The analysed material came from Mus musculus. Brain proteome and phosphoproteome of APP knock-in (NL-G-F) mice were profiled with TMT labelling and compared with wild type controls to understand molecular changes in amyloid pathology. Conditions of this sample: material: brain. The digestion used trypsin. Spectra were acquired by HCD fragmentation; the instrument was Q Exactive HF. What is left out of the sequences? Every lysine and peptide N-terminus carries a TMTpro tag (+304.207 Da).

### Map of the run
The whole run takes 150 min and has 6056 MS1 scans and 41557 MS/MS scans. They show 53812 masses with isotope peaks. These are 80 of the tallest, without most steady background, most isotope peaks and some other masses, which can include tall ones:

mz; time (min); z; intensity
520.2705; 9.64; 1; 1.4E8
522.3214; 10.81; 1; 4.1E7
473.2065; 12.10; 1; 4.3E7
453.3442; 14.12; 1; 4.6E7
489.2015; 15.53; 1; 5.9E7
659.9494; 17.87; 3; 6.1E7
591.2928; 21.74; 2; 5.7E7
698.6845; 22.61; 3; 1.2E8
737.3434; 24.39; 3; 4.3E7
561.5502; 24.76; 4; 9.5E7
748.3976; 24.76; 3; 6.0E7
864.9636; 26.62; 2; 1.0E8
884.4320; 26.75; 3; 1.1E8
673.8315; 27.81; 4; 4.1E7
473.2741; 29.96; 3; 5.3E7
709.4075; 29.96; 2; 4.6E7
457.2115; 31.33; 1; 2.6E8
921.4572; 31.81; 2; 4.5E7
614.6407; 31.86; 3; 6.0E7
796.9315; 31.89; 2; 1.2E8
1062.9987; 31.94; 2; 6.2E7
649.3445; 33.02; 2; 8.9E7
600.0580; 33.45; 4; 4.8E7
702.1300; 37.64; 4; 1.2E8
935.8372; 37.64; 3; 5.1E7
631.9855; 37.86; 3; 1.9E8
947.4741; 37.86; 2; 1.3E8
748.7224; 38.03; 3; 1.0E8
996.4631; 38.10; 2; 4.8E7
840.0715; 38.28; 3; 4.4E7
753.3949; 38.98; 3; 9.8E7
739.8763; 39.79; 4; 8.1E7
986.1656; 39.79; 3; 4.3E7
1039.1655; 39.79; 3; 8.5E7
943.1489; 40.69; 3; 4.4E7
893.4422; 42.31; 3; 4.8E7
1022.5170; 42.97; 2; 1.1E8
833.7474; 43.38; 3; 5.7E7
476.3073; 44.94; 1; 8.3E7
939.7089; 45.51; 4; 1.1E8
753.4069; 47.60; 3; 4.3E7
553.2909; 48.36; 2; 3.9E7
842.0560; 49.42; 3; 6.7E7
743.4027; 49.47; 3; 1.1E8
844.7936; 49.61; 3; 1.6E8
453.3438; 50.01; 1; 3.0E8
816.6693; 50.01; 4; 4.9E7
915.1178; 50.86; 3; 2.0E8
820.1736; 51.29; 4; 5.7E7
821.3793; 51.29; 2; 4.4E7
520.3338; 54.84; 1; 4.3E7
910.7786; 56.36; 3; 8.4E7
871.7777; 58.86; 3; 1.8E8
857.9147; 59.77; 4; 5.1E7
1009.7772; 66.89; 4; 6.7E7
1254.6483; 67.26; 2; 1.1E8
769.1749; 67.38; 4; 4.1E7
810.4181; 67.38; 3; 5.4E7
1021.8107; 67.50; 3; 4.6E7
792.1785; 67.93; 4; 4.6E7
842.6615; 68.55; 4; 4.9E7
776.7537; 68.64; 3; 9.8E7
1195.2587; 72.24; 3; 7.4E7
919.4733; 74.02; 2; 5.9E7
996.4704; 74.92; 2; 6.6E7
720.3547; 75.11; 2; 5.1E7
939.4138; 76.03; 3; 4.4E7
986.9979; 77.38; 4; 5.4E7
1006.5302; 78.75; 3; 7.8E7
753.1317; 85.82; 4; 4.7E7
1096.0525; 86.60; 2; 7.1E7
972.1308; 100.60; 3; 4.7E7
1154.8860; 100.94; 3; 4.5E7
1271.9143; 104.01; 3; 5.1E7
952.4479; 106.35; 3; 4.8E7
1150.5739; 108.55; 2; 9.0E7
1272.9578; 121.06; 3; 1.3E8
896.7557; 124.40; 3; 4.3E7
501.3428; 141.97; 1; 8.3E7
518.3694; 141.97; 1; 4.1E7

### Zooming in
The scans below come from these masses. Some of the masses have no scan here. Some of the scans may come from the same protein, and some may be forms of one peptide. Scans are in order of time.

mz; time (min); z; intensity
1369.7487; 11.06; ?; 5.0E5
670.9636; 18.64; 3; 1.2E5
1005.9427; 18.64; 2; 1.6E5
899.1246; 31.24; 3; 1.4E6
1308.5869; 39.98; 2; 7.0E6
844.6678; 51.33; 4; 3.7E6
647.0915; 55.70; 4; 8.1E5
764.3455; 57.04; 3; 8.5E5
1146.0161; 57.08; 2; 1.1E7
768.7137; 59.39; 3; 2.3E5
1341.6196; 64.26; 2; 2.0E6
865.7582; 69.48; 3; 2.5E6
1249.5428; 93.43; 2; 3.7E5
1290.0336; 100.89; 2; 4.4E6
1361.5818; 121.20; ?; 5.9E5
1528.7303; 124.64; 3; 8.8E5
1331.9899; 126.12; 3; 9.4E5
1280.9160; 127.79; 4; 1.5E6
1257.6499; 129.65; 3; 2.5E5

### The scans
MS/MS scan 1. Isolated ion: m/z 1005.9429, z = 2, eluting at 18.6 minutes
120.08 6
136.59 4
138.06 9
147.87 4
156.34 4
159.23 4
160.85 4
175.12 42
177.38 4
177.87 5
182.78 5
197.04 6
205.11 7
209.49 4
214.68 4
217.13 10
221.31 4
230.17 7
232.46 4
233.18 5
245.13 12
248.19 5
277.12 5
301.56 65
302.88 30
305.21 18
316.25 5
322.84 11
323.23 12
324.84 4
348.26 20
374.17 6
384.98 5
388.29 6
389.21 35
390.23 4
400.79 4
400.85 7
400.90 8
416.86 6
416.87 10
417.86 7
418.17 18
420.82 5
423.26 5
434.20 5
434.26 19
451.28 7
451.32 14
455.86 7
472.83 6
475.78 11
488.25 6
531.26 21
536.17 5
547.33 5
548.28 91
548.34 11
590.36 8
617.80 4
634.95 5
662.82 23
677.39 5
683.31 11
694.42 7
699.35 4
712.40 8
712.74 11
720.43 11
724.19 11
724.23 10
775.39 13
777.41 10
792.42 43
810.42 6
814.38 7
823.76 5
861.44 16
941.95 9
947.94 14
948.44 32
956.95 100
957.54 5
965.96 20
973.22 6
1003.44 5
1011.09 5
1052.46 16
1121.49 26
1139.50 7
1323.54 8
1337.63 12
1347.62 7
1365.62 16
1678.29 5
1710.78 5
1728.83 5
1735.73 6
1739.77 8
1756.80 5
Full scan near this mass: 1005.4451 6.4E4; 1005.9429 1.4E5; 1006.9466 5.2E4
Proposed sequence: ERSDS[+79.9663]GGSSSEPFER, probability 98%
Peaks accounted for: immonium F = 120.08, y1 = 175.12, cleaved tag = 305.21, int. EPF = 374.17, y3-NH3 = 434.20, b1 = 434.26, b7-H3PO4^2 = 488.25, y4-NH3 = 531.26, y4 = 548.28, b2 = 590.36, b3 = 677.39, b11-H3PO4^2 = 683.31, b4-NH3 = 775.39, b4 = 792.42, b5-H3PO4 = 861.44, prec-H3PO4^2 = 956.95, y10 = 1052.46, y11-H3PO4 = 1121.49, y13-H3PO4 = 1323.54, b11-H3PO4 = 1365.62

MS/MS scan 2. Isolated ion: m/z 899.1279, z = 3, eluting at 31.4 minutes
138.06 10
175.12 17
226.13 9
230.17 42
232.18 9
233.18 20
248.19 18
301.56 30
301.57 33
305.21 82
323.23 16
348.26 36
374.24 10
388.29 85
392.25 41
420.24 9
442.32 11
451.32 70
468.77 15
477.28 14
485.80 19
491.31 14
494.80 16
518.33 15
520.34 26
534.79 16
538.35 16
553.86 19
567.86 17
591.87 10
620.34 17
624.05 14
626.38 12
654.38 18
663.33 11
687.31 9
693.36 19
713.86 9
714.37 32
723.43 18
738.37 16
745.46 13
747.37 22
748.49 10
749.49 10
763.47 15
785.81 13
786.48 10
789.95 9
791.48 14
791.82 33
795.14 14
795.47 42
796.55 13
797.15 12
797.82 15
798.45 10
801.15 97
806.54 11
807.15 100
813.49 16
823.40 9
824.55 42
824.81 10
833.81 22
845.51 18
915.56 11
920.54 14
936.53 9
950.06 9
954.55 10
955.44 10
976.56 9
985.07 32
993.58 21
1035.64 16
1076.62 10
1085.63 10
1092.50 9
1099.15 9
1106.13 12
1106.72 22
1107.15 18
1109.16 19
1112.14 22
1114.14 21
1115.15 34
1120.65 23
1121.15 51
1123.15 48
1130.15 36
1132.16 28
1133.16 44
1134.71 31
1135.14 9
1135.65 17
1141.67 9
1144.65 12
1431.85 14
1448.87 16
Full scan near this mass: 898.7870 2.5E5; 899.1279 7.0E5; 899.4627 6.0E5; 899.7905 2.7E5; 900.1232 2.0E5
Proposed sequence: SKPNVPAES[+79.9663]RS[+79.9663]RS[+79.9663]K, probability 65%; or something else, probability 35%
Peaks accounted for: cleaved tag = 305.21, b1 = 392.25, y1 = 451.32, b4^2 = 518.33, y2-H3PO4 = 520.34, b5^2 = 567.86, a2 = 796.55, b2-H2O = 806.54, b2 = 824.55, b4 = 1035.64, a5 = 1106.72, b5 = 1134.71, b8 = 1431.85

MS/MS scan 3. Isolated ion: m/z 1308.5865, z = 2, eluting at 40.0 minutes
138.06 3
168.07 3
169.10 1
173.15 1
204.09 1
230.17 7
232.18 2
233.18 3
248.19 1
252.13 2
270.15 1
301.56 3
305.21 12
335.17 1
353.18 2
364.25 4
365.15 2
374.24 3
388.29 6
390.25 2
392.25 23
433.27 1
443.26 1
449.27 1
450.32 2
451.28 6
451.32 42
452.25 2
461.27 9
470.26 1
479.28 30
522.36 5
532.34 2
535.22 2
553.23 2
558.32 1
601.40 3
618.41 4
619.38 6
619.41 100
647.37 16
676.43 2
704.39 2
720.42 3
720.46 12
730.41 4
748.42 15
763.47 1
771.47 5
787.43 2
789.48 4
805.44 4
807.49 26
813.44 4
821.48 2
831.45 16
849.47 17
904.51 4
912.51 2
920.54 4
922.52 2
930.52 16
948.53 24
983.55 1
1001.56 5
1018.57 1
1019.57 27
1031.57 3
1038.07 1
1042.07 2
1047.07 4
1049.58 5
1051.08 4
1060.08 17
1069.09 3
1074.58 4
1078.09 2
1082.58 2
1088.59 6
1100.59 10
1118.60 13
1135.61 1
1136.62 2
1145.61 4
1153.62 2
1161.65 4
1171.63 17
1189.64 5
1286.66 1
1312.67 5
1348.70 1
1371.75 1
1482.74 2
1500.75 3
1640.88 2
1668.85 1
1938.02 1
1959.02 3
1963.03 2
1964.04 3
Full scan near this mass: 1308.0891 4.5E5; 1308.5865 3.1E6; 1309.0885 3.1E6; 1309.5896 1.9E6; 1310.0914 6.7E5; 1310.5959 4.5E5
Proposed sequence: none found

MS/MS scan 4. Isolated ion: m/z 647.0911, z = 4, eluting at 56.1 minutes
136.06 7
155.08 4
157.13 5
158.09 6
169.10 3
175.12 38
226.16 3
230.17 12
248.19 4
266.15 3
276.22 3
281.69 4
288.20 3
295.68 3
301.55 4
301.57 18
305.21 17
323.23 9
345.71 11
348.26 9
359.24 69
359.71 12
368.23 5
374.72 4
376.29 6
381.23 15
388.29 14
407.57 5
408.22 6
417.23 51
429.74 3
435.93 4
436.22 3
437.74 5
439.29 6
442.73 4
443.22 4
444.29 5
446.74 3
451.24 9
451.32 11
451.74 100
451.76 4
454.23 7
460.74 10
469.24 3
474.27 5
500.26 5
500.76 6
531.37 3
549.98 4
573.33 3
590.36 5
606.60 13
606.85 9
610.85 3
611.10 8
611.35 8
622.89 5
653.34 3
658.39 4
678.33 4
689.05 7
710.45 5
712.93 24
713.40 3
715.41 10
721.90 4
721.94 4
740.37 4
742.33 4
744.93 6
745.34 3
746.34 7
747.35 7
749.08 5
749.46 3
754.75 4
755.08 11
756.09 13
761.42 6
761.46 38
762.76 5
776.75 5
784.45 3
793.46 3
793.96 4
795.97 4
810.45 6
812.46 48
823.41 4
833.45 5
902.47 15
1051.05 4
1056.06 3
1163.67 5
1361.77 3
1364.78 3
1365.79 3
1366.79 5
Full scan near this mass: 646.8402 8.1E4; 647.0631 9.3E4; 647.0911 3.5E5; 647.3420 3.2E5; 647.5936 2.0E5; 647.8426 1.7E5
Proposed sequence: REQDS[+79.9663]PPM[+15.9949]KPGALDAIR, probability 99%
Peaks accounted for: int. PG = 155.08, y1-NH3 = 158.09, y1 = 175.12, y2 = 288.20, b2^2 = 295.68, cleaved tag = 305.21, y3 = 359.24, b3^2 = 359.71, b4-H2O^2 = 408.22, b4^2 = 417.23, b5-H3PO4^2 = 451.74, int. PGALD = 454.23, y4 = 474.27, b6-H3PO4^2 = 500.26, b6-H3PO4^2 M+1 = 500.76, b2-NH3 = 573.33, b2 = 590.36, y9^2 = 622.89, y6 = 658.39, y11-CH4SO^2 = 712.93, y7 = 715.41, y11^2 = 744.93, y12-CH4SO^2 = 761.46, y12-H2O^2 = 784.45, y12^2 = 793.46, y12^2 M+1 = 793.96, y8 = 812.46, b4 = 833.45, b5-H3PO4 = 902.47

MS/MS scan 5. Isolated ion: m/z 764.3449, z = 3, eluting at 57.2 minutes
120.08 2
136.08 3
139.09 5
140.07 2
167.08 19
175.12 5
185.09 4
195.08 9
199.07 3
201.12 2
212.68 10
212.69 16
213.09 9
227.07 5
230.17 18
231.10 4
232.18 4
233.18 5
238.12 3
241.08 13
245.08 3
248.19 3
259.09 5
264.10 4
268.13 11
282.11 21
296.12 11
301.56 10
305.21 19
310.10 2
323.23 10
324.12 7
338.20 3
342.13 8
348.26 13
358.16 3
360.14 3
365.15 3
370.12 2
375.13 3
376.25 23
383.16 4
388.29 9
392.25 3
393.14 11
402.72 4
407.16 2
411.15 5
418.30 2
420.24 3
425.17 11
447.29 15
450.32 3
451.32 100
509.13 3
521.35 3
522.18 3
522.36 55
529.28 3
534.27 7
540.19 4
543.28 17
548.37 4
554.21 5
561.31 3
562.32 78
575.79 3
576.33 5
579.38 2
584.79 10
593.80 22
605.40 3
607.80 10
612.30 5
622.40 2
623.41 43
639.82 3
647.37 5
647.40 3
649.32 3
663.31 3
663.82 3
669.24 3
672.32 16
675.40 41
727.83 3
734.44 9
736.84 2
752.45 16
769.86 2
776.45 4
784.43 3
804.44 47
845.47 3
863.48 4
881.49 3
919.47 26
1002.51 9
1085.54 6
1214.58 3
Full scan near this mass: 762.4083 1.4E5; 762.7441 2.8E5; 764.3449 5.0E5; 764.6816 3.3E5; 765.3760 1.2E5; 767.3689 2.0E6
Proposed sequence: AADLEDT[+79.9663]T[+79.9663]EEETAK, probability 99%
Peaks accounted for: int. ET-H2O = 213.09, int. ED-H2O = 227.07, int. ET = 231.10, int. EE-H2O = 241.08, int. ED = 245.08, int. EE = 259.09, cleaved tag = 305.21, int. EET-H2O = 342.13, a1 = 348.26, int. DLE = 358.16, int. EET = 360.14, b1 = 376.25, b2 = 447.29, y1 = 451.32, y2 = 522.36, b3 = 562.32, y3-H2O = 605.40, y3 = 623.41, a4 = 647.40, b4 = 675.40, y4-H2O = 734.44, y4 = 752.45, a5 = 776.45, b5 = 804.44, y5-H2O = 863.48, y5 = 881.49, b6 = 919.47, b7-H3PO4 = 1002.51

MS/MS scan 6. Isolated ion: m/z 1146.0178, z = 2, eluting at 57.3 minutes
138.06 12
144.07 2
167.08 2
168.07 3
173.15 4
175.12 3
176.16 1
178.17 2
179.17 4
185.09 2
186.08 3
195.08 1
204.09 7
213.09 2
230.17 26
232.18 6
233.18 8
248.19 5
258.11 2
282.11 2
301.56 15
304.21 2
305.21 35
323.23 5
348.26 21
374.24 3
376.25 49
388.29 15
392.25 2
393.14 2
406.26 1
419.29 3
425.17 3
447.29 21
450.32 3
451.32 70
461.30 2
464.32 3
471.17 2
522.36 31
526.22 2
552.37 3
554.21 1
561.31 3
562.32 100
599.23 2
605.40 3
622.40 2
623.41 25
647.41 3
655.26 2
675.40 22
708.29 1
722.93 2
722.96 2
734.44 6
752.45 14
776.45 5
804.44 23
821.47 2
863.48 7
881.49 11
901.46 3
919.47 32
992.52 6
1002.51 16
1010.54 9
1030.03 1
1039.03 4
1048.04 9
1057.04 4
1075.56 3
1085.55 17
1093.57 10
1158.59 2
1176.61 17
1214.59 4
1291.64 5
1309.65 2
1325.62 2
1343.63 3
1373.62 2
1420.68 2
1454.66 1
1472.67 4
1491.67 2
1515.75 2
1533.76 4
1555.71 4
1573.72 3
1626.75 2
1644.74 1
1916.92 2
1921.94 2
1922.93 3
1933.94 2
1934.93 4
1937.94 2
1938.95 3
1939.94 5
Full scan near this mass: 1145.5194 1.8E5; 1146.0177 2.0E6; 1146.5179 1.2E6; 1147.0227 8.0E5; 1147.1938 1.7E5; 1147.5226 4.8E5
The same neutral mass as scan 5, at another charge and at about the same time. Recurring here: that scan's b4, b5, b6, y1, y2, y3, y4 and y5.
Proposed sequence: AADLEDT[+79.9663]T[+79.9663]EEETAK, probability 99%
Peaks accounted for: cleaved tag = 305.21, a1 = 348.26, b1 = 376.25, a2 = 419.29, b2 = 447.29, y1 = 451.32, y2 = 522.36, b3 = 562.32, y3-H2O = 605.40, y3 = 623.41, a4 = 647.41, b4 = 675.40, y4-H2O = 734.44, y4 = 752.45, a5 = 776.45, b5 = 804.44, y5-H2O = 863.48, y5 = 881.49, b6-H2O = 901.46, b6 = 919.47, y6-H2O = 992.52, b7-H3PO4 = 1002.51, y6 = 1010.54, y7-H3PO4 = 1093.57

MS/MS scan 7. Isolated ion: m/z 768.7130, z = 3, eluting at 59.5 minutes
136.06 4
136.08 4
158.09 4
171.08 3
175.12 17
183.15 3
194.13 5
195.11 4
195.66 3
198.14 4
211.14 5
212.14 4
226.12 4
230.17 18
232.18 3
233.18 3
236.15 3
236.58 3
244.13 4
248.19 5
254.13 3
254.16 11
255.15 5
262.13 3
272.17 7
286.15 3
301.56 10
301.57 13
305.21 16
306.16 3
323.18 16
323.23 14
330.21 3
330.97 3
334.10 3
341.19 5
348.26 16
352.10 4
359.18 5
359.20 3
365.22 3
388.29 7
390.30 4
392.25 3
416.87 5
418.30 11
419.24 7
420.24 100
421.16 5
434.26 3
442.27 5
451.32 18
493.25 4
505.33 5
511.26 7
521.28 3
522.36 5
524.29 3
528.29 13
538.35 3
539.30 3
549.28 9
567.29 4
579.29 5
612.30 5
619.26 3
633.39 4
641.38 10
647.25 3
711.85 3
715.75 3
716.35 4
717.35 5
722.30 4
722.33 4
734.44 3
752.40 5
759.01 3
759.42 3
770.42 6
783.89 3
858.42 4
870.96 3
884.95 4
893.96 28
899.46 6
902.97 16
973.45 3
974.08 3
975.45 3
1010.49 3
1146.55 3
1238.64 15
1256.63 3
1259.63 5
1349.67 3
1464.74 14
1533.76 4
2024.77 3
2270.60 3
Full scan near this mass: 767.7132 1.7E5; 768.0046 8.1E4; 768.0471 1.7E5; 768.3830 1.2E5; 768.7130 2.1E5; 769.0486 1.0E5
Proposed sequence: DPRS[+79.9663]PEPLEEELPQQR, probability 99%
Peaks accounted for: y1-NH3 = 158.09, y1 = 175.12, y2-NH3 = 286.15, cleaved tag = 305.21, a1 = 392.25, b1 = 420.24, int. PRS[+79.9663] = 421.16, y4-NH3 = 511.26, y4 = 528.29, y5 = 641.38, int. PRS[+79.9663]PE = 647.25, y6-H2O = 752.40, y6 = 770.42, y15-H3PO4^2 = 893.96, y7 = 899.46, y8-H2O = 1010.49, y10 = 1238.64, y11-H2O = 1349.67, y12 = 1464.74, y13-H3PO4 = 1533.76

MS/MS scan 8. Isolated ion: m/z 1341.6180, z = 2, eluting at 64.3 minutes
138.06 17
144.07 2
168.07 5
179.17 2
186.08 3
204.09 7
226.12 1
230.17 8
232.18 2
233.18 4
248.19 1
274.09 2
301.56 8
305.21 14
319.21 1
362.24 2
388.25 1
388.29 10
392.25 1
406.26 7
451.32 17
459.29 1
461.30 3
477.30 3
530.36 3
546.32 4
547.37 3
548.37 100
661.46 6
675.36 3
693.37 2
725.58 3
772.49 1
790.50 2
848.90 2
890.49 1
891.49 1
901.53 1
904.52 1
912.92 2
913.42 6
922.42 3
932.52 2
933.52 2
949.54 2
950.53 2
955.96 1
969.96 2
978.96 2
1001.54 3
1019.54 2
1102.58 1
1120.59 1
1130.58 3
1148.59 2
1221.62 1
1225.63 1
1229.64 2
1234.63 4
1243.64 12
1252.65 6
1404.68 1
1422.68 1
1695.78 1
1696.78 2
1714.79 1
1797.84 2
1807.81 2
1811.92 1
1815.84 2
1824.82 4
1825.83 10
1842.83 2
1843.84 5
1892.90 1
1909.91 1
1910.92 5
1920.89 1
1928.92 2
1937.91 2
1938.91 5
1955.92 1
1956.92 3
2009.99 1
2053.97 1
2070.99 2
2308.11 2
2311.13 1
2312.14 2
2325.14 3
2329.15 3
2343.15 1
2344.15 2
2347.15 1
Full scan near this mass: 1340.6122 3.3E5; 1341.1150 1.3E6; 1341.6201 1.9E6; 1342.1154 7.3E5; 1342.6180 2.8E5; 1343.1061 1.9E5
Proposed sequence: TASETRS[+79.9663]EGS[+79.9663]EYEEIPK picked at isotope +1, probability 45%; or TASETRS[+79.9663]EGSEY[+79.9663]EEIPK picked at isotope +1, probability 25%; or TASETRSEGS[+79.9663]EY[+79.9663]EEIPK picked at isotope +1, probability 10%; or TASET[+79.9663]RSEGS[+79.9663]EYEEIPK picked at isotope +1, probability 5%
Fragments explained for the first candidate: cleaved tag = 305.21, b1 = 406.26, y1 = 451.32, b2-H2O = 459.29, b2 = 477.30, y2-H2O = 530.36, b3-H2O = 546.32, y2 = 548.37, y3 = 661.46, b4-H2O = 675.36, b4 = 693.37, y4-H2O = 772.49, y4 = 790.50, y5-H2O = 901.53, b6-H2O = 932.52, b6-H2O M+1 = 933.52, b6 = 950.53, b7-H3PO4 = 1019.54, b8-H3PO4 = 1148.59

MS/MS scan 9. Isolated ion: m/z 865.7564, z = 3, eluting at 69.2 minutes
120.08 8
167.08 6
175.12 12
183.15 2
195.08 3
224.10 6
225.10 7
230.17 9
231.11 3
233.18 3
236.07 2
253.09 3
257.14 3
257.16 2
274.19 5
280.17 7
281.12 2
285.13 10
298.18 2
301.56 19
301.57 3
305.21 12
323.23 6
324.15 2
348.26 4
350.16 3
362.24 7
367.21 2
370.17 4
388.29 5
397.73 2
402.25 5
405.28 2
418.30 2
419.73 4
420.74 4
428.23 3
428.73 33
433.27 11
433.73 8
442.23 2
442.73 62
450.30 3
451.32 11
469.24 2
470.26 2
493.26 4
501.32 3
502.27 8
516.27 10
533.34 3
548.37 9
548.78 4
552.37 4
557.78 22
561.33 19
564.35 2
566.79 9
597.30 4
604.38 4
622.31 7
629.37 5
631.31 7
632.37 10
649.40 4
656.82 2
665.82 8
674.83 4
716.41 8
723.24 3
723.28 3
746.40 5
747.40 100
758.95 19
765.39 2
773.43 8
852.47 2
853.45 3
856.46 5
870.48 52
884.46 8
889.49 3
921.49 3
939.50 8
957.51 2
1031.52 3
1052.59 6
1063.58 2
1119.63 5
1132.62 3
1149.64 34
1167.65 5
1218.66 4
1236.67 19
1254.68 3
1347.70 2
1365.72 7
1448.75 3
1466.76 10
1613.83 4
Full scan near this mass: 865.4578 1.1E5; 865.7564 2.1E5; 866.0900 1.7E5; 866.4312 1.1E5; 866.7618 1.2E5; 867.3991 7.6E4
Proposed sequence: GAQADHFTESPLS[+79.9663]PGSQVQVR, probability 70%; or GAQADHFTES[+79.9663]PLSPGSQVQVR, probability 25%
Fragments explained for the first candidate: immonium F = 120.08, y1 = 175.12, int. DH-CO = 225.10, int. DH = 253.09, int. HF-CO = 257.14, y2-NH3 = 257.16, y2 = 274.19, int. SPL-H2O = 280.17, int. HF = 285.13, int. SPL = 298.18, cleaved tag = 305.21, b1 = 362.24, int. PGSQ = 370.17, y3 = 402.25, a2 = 405.28, b2 = 433.27, b6-H2O^2 = 433.73, b6^2 = 442.73, int. PGSQV = 469.24, y9-H3PO4^2 = 470.26, y4 = 501.32, b7^2 = 516.27, a3 = 533.34, b8-H2O^2 = 557.78, b3 = 561.33, b8^2 = 566.79, int. PGSQVQ = 597.30, a4 = 604.38, b9-H2O^2 = 622.31, y5 = 629.37, b9^2 = 631.31, b4 = 632.37, b10-H2O^2 = 665.82, b10^2 = 674.83, y6 = 716.41, b5 = 747.40, y7 = 773.43, y8-H2O = 852.47, y8-NH3 = 853.45, a6 = 856.46, y8 = 870.48, b6 = 884.46, y9-H3PO4 = 939.50, b7 = 1031.52, y10-H3PO4 = 1052.59, y11-H3PO4 = 1149.64, y12-H3PO4 = 1236.67, y13-H3PO4 = 1365.72, y14-H3PO4 = 1466.76, y15-H3PO4 = 1613.83

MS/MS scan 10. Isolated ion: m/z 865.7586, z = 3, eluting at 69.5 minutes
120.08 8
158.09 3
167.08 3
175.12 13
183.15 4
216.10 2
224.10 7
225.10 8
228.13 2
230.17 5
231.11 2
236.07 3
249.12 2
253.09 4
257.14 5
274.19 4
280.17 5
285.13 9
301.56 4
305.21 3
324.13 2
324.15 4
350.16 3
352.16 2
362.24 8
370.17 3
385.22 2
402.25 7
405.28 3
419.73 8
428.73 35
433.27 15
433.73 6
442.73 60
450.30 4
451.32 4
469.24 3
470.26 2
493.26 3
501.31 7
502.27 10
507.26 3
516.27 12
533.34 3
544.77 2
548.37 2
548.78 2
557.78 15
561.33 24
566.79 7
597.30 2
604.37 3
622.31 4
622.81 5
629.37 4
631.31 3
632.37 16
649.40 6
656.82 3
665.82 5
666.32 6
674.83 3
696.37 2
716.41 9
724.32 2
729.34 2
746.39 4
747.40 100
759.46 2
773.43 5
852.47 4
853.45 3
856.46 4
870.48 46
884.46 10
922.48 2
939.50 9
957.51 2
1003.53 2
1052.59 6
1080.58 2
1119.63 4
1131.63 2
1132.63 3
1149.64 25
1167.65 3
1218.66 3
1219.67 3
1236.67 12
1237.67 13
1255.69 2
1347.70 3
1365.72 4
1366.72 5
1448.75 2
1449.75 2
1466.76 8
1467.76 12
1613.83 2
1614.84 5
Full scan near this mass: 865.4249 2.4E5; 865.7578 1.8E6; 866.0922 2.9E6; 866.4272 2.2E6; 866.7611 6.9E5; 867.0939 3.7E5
Proposed sequence: GAQADHFTESPLS[+79.9663]PGSQVQVR, probability 80%; or GAQADHFTES[+79.9663]PLSPGSQVQVR, probability 20%
Fragments explained for the first candidate: immonium F = 120.08, y1-NH3 = 158.09, y1 = 175.12, int. SQ = 216.10, int. DH-CO = 225.10, int. QV = 228.13, int. FT-H2O = 231.11, int. FT = 249.12, int. DH = 253.09, int. HF-CO = 257.14, y2 = 274.19, int. HF = 285.13, cleaved tag = 305.21, int. ADH = 324.13, b1 = 362.24, int. PGSQ = 370.17, y3-NH3 = 385.22, y3 = 402.25, a2 = 405.28, b2 = 433.27, b6-H2O^2 = 433.73, b6^2 = 442.73, int. PGSQV = 469.24, y9-H3PO4^2 = 470.26, y4 = 501.31, b7-H2O^2 = 507.26, b7^2 = 516.27, a3 = 533.34, b8-H2O^2 = 557.78, b3 = 561.33, b8^2 = 566.79, int. PGSQVQ = 597.30, a4 = 604.37, b9-H2O^2 = 622.31, b9-H2O^2 M+1 = 622.81, y5 = 629.37, b9^2 = 631.31, b4 = 632.37, b10-H2O^2 = 665.82, b10-H2O^2 M+1 = 666.32, b10^2 = 674.83, y6 = 716.41, b5 = 747.40, y7 = 773.43, y8-H2O = 852.47, y8-NH3 = 853.45, a6 = 856.46, y8 = 870.48, b6 = 884.46, y9-H3PO4 = 939.50, y10-H3PO4 = 1052.59, y11-H3PO4 = 1149.64, y12-H3PO4 = 1236.67, y12-H3PO4 M+1 = 1237.67, y13-H3PO4 = 1365.72, y13-H3PO4 M+1 = 1366.72, y14-H3PO4 = 1466.76, y14-H3PO4 M+1 = 1467.76, y15-H3PO4 = 1613.83, y15-H3PO4 M+1 = 1614.84

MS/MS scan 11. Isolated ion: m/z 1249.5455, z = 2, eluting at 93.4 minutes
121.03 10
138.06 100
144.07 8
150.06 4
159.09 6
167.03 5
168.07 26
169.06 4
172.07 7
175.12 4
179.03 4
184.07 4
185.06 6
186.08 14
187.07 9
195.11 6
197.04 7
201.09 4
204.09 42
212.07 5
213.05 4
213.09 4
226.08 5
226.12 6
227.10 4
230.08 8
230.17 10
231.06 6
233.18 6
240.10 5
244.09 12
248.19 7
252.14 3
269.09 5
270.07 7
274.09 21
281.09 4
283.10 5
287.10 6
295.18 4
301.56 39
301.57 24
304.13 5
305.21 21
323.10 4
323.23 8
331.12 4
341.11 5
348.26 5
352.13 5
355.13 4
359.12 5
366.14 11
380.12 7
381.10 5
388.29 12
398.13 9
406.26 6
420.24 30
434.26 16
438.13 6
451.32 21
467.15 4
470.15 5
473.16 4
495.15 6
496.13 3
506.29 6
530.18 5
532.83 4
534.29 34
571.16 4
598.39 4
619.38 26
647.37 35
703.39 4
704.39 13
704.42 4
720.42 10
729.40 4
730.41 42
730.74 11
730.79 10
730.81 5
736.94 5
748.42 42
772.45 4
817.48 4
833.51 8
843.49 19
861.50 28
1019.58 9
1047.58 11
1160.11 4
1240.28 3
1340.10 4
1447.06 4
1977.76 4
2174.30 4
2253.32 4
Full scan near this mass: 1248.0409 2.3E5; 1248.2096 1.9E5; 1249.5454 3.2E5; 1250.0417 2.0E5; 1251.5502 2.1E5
Proposed sequence: DNLTLWTSDQQDDDGGEGNN, probability 90%
Peaks accounted for: immonium W = 159.09, int. GGE-H2O = 226.08, y2-NH3 = 230.08, int. GGE = 244.09, y3-NH3 = 287.10, y3 = 304.13, cleaved tag = 305.21, int. SDQ = 331.12, int. QDD = 359.12, b1 = 420.24, y5-NH3 = 473.16, a2 = 506.29, y6-NH3 = 530.18, b2 = 534.29, a3 = 619.38, b3 = 647.37, a4 = 720.42, b4-H2O = 730.41, b4 = 748.42, a5 = 833.51, b5-H2O = 843.49, b5 = 861.50, a6 = 1019.58, b6 = 1047.58

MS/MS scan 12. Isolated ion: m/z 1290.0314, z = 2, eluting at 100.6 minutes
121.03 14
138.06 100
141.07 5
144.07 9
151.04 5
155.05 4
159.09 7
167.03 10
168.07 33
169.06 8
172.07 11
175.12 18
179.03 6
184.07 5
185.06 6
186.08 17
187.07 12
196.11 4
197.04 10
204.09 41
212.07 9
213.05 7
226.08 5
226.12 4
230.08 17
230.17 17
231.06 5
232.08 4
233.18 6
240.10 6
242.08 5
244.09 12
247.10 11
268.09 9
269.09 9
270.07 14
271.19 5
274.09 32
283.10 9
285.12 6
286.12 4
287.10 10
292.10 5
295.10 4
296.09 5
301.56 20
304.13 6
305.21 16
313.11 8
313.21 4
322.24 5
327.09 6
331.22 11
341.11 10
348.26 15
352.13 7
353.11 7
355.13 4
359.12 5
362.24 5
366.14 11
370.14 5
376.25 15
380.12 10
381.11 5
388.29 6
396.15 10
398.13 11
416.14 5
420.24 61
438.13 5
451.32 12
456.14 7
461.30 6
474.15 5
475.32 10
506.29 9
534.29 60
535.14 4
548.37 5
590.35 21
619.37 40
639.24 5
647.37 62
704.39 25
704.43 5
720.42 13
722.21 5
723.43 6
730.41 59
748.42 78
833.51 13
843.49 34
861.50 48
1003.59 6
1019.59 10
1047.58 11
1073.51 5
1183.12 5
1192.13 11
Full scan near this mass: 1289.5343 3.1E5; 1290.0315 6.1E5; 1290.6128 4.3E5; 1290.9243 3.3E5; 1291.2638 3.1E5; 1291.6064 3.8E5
Proposed sequence: DNLTLWT[+79.9663]SDQQDDDGGEGNN picked at isotope +1, probability 50%; or DNLTLWTS[+79.9663]DQQDDDGGEGNN picked at isotope +1, probability 35%; or something else, probability 15%
Fragments explained for the first candidate: immonium W = 159.09, int. GGE-H2O = 226.08, y2-NH3 = 230.08, int. GGE = 244.09, y2 = 247.10, y3-H2O = 286.12, y3-NH3 = 287.10, y3 = 304.13, cleaved tag = 305.21, int. QDD = 359.12, y4-NH3 = 416.14, b1 = 420.24, int. QDDD = 474.15, a2 = 506.29, b2 = 534.29, a3 = 619.37, b3 = 647.37, a4 = 720.42, b4-H2O = 730.41, b4 = 748.42, a5 = 833.51, b5-H2O = 843.49, b5 = 861.50, a6 = 1019.59, b6 = 1047.58

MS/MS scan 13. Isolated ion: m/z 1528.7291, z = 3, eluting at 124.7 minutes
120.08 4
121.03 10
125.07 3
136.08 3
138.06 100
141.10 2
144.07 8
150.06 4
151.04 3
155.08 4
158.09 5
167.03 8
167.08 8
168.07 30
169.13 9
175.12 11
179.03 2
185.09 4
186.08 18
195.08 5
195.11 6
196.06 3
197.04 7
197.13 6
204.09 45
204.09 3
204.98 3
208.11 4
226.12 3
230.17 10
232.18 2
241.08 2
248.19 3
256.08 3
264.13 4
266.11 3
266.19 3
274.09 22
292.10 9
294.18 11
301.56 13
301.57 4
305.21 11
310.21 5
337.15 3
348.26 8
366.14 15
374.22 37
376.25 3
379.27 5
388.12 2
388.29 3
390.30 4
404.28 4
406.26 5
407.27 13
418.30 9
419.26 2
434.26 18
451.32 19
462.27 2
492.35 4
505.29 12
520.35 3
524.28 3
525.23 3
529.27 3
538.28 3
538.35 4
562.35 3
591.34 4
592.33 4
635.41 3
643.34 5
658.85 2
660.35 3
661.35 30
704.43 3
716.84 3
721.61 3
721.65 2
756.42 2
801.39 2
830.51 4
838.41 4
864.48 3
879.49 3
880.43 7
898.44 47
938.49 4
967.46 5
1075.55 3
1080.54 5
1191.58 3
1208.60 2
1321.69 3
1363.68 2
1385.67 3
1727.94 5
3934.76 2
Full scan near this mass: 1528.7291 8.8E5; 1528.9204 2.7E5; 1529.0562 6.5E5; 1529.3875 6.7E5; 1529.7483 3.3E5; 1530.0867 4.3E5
Proposed sequence: EASS[+79.9663]PPTHIQLQEEM[+15.9949]EPVEGPAPPVLIQLS[+79.9663]PPNTDAGAR picked at isotope +1, probability 90%
Peaks accounted for: y1-NH3 = 158.09, y1 = 175.12, int. GPA = 226.12, int. PPV = 294.18, cleaved tag = 305.21, int. PVL = 310.21, y4 = 374.22, a1 = 406.26, int. PPVL = 407.27, b1 = 434.26, int. PAPPV = 462.27, b2 = 505.29, int. PPVLI = 520.35, int. PPNTD = 525.23, b3 = 592.33, b4-H3PO4 = 661.35, b10^2 = 716.84, y8 = 801.39, y17-H3PO4^2 = 864.48, y9-H2O = 880.43, y9 = 898.44, y10-H3PO4 = 967.46, y11-H3PO4 = 1080.54, y12-H3PO4 = 1208.60, y13-H3PO4 = 1321.69, y17-H3PO4 = 1727.94

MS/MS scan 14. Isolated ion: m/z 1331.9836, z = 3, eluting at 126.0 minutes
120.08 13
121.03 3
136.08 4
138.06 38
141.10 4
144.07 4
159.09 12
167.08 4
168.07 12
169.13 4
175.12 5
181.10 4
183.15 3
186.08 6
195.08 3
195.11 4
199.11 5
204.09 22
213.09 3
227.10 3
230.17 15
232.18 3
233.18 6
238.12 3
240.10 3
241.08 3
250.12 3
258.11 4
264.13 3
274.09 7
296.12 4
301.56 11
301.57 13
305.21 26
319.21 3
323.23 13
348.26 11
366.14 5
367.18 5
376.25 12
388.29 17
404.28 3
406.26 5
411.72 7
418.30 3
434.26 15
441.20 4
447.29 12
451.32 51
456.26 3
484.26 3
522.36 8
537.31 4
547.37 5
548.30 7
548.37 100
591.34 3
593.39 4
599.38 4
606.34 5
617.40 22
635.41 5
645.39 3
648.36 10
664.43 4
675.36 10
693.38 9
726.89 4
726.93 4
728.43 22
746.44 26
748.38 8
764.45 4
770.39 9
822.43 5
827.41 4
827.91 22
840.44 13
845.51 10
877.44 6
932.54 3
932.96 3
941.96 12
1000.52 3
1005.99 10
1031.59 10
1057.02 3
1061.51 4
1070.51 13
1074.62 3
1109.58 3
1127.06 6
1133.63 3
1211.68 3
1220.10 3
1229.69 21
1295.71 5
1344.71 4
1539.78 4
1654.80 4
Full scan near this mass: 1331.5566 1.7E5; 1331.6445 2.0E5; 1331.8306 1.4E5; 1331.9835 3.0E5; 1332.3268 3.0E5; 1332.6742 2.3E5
Proposed sequence: ENAEKDEDDVEQELANLDPTWVES[+79.9663]PK picked at isotope +1, probability 80%; or ENAEKDEDDVEQELAN[+0.9840]LDPT[+79.9663]WVESPK, probability 15%
Fragments explained for the first candidate: immonium W = 159.09, int. PT-H2O = 181.10, int. PT = 199.11, int. DP = 213.09, int. EQ-H2O = 240.10, int. EQ = 258.11, cleaved tag = 305.21, a1 = 406.26, b1 = 434.26, y1 = 451.32, int. PTWV = 484.26, b2 = 548.30, y2 = 548.37, a3 = 591.34, y3-H3PO4 = 617.40, b6^2 = 648.36, y4-H3PO4 = 746.44, b4 = 748.38, b8^2 = 770.39, b9^2 = 827.91, y5-H3PO4 = 845.51, b10^2 = 877.44, b11-H2O^2 = 932.96, b11^2 = 941.96, b12^2 = 1005.99, y6-H3PO4 = 1031.59, b13-H2O^2 = 1061.51, b13^2 = 1070.51, b14^2 = 1127.06, y8-H3PO4 = 1229.69, b6 = 1295.71, y9-H3PO4 = 1344.71, b8 = 1539.78, b9 = 1654.80

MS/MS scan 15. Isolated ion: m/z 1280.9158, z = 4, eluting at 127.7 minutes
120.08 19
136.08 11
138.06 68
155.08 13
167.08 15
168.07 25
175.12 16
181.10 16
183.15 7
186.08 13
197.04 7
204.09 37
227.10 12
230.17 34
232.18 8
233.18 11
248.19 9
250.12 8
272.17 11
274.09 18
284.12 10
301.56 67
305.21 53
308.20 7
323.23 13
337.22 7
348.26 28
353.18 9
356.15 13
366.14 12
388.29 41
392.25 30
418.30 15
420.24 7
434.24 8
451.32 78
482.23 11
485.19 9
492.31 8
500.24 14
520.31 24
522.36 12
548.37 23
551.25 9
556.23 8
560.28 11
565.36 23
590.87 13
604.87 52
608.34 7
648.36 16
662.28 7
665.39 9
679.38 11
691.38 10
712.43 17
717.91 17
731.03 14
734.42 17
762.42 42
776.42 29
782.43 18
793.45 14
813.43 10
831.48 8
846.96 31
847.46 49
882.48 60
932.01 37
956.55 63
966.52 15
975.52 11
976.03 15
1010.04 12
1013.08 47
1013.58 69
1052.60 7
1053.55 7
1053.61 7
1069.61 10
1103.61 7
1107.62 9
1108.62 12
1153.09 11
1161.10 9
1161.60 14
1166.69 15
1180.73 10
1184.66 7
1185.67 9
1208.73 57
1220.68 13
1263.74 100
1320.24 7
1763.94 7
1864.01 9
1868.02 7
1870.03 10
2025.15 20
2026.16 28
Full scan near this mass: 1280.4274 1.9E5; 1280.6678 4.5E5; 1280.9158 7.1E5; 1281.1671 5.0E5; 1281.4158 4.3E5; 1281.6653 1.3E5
Proposed sequence: SQQQKPEEEAVS[+79.9663]SSQSPTATEIPGPLGSGLM[+15.9949]PPLPFFNK picked at isotope +1, probability 35%; or SQQQKPEEEAVSS[+79.9663]SQSPTATEIPGPLGSGLM[+15.9949]PPLPFFNK picked at isotope +1, probability 25%; or SQQQKPEEEAVSSSQS[+79.9663]PTATEIPGPLGSGLM[+15.9949]PPLPFFNK picked at isotope +1, probability 15%; or SQQQKPEEEAVSSS[+79.9663]QSPTATEIPGPLGSGLM[+15.9949]PPLPFFNK picked at isotope +1, probability 15%
Fragments explained for the first candidate: immonium F = 120.08, cleaved tag = 305.21, int. PPL = 308.20, int. PEE = 356.15, b1 = 392.25, y1 = 451.32, int. PEEE = 485.19, a2 = 492.31, int. PTATE = 500.24, b2 = 520.31, int. PEEEA = 556.23, y2 = 565.36, b5^2 = 604.87, b3 = 648.36, y3 = 712.43, b7^2 = 717.91, b4 = 776.42, b8^2 = 782.43, b9^2 = 846.96, b9^2 M+1 = 847.46, b10^2 = 882.48, b11^2 = 932.01, y5 = 956.55, b12-H3PO4^2 = 966.52, b13-H3PO4^2 = 1010.04, y6-NH3 = 1052.60, b14-H3PO4^2 = 1053.55, y6-NH3 M+1 = 1053.61, b16-H3PO4^2 = 1161.10, b16-H3PO4^2 M+1 = 1161.60, y7 = 1166.69, a5 = 1180.73, b5 = 1208.73, y8 = 1263.74, b10 = 1763.94, y17-CH4SO = 2025.15, y17-CH4SO M+1 = 2026.16

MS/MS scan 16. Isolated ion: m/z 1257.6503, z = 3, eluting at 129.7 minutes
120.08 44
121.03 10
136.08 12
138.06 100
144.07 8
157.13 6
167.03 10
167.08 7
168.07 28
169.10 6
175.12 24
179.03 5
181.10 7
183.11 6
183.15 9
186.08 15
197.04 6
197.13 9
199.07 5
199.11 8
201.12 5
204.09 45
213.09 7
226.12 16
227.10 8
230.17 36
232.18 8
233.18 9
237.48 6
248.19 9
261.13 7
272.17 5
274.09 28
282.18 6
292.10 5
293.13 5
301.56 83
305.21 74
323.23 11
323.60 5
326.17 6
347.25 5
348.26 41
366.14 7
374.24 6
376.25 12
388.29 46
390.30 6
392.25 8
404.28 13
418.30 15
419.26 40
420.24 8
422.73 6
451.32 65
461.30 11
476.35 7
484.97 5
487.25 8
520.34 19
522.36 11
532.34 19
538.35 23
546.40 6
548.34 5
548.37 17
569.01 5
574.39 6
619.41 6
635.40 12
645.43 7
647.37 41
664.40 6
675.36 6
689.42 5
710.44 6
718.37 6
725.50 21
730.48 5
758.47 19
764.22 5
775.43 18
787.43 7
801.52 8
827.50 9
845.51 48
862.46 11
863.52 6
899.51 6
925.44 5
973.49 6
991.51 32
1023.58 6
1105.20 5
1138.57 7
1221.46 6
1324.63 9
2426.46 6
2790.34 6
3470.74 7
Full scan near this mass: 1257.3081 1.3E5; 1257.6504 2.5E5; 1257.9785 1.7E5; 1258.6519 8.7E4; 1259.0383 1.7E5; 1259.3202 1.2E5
Proposed sequence: NIDQSEFEGFS[+79.9663]FVNSEFLKPEVKS picked at isotope +1, probability 45%; or NIDQSEFEGFSFVNS[+79.9663]EFLKPEVKS picked at isotope +1, probability 40%
Fragments explained for the first candidate: immonium F = 120.08, cleaved tag = 305.21, int. PEV = 326.17, b1 = 419.26, y2-H2O = 520.34, b2 = 532.34, y2 = 538.35, y3-H2O = 619.41, b3 = 647.37, int. KPEV = 758.47, b4 = 775.43, y5-H2O = 845.51, b5 = 862.46, y5 = 863.52, b6-H2O = 973.49, b6 = 991.51, b7 = 1138.57, b9 = 1324.63

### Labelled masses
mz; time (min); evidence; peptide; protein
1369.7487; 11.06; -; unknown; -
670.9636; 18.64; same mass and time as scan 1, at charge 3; ERSDS[+79.9663]GGSSSEPFER; Prrc2a
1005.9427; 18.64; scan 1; ERSDS[+79.9663]GGSSSEPFER; Prrc2a
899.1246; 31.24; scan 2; SKPNVPAES[+79.9663]RS[+79.9663]RS[+79.9663]K (uncertain); Srsf4, if the peptide is right
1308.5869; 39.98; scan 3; unknown; -
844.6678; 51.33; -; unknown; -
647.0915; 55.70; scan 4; REQDS[+79.9663]PPM[+15.9949]KPGALDAIR; Rtn1
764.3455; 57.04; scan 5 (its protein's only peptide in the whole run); AADLEDT[+79.9663]T[+79.9663]EEETAK; Srpk2 (rests on one peptide)
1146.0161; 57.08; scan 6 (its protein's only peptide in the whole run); AADLEDT[+79.9663]T[+79.9663]EEETAK; Srpk2 (rests on one peptide)
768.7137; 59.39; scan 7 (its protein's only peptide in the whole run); DPRS[+79.9663]PEPLEEELPQQR; Mrpl23 (rests on one peptide)
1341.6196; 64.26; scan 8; TASETRS[+79.9663]EGS[+79.9663]EYEEIPK picked at isotope +1 (site uncertain); Prrc2a
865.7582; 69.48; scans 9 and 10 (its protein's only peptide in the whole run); GAQADHFTESPLS[+79.9663]PGSQVQVR (site uncertain); Aarsd1 (rests on one peptide)
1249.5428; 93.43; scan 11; DNLTLWTSDQQDDDGGEGNN; Ywhag
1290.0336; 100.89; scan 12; DNLTLWT[+79.9663]SDQQDDDGGEGNN picked at isotope +1 (site uncertain); Ywhag
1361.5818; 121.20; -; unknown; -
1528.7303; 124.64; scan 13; EASS[+79.9663]PPTHIQLQEEM[+15.9949]EPVEGPAPPVLIQLS[+79.9663]PPNTDAGAR picked at isotope +1; Acin1
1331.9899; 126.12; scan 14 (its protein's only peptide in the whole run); ENAEKDEDDVEQELANLDPTWVES[+79.9663]PK picked at isotope +1 (modification uncertain); Srpk2 (rests on one peptide)
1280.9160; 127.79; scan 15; SQQQKPEEEAVS[+79.9663]SSQSPTATEIPGPLGSGLM[+15.9949]PPLPFFNK picked at isotope +1 (site uncertain); Rtn1
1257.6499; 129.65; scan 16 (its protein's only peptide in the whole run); NIDQSEFEGFS[+79.9663]FVNSEFLKPEVKS picked at isotope +1 (site uncertain); Prkcb (rests on one peptide)

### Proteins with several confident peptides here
- Scans 1 and 8: 2 peptides of Protein PRRC2A (Prrc2a, Q7TSC1). These scans cover residues 757-771 and 1081-1097 of its 2158 residues.
- Scans 4 and 15: 2 peptides of Reticulon-1 (Rtn1, Q8K0T0). These scans cover residues 483-499 and 552-590 of its 780 residues.
- Scans 5, 6 and 14: 2 peptides of SRSF protein kinase 2 (Srpk2, O54781). These scans cover residues 325-338 and 355-380 of its 681 residues.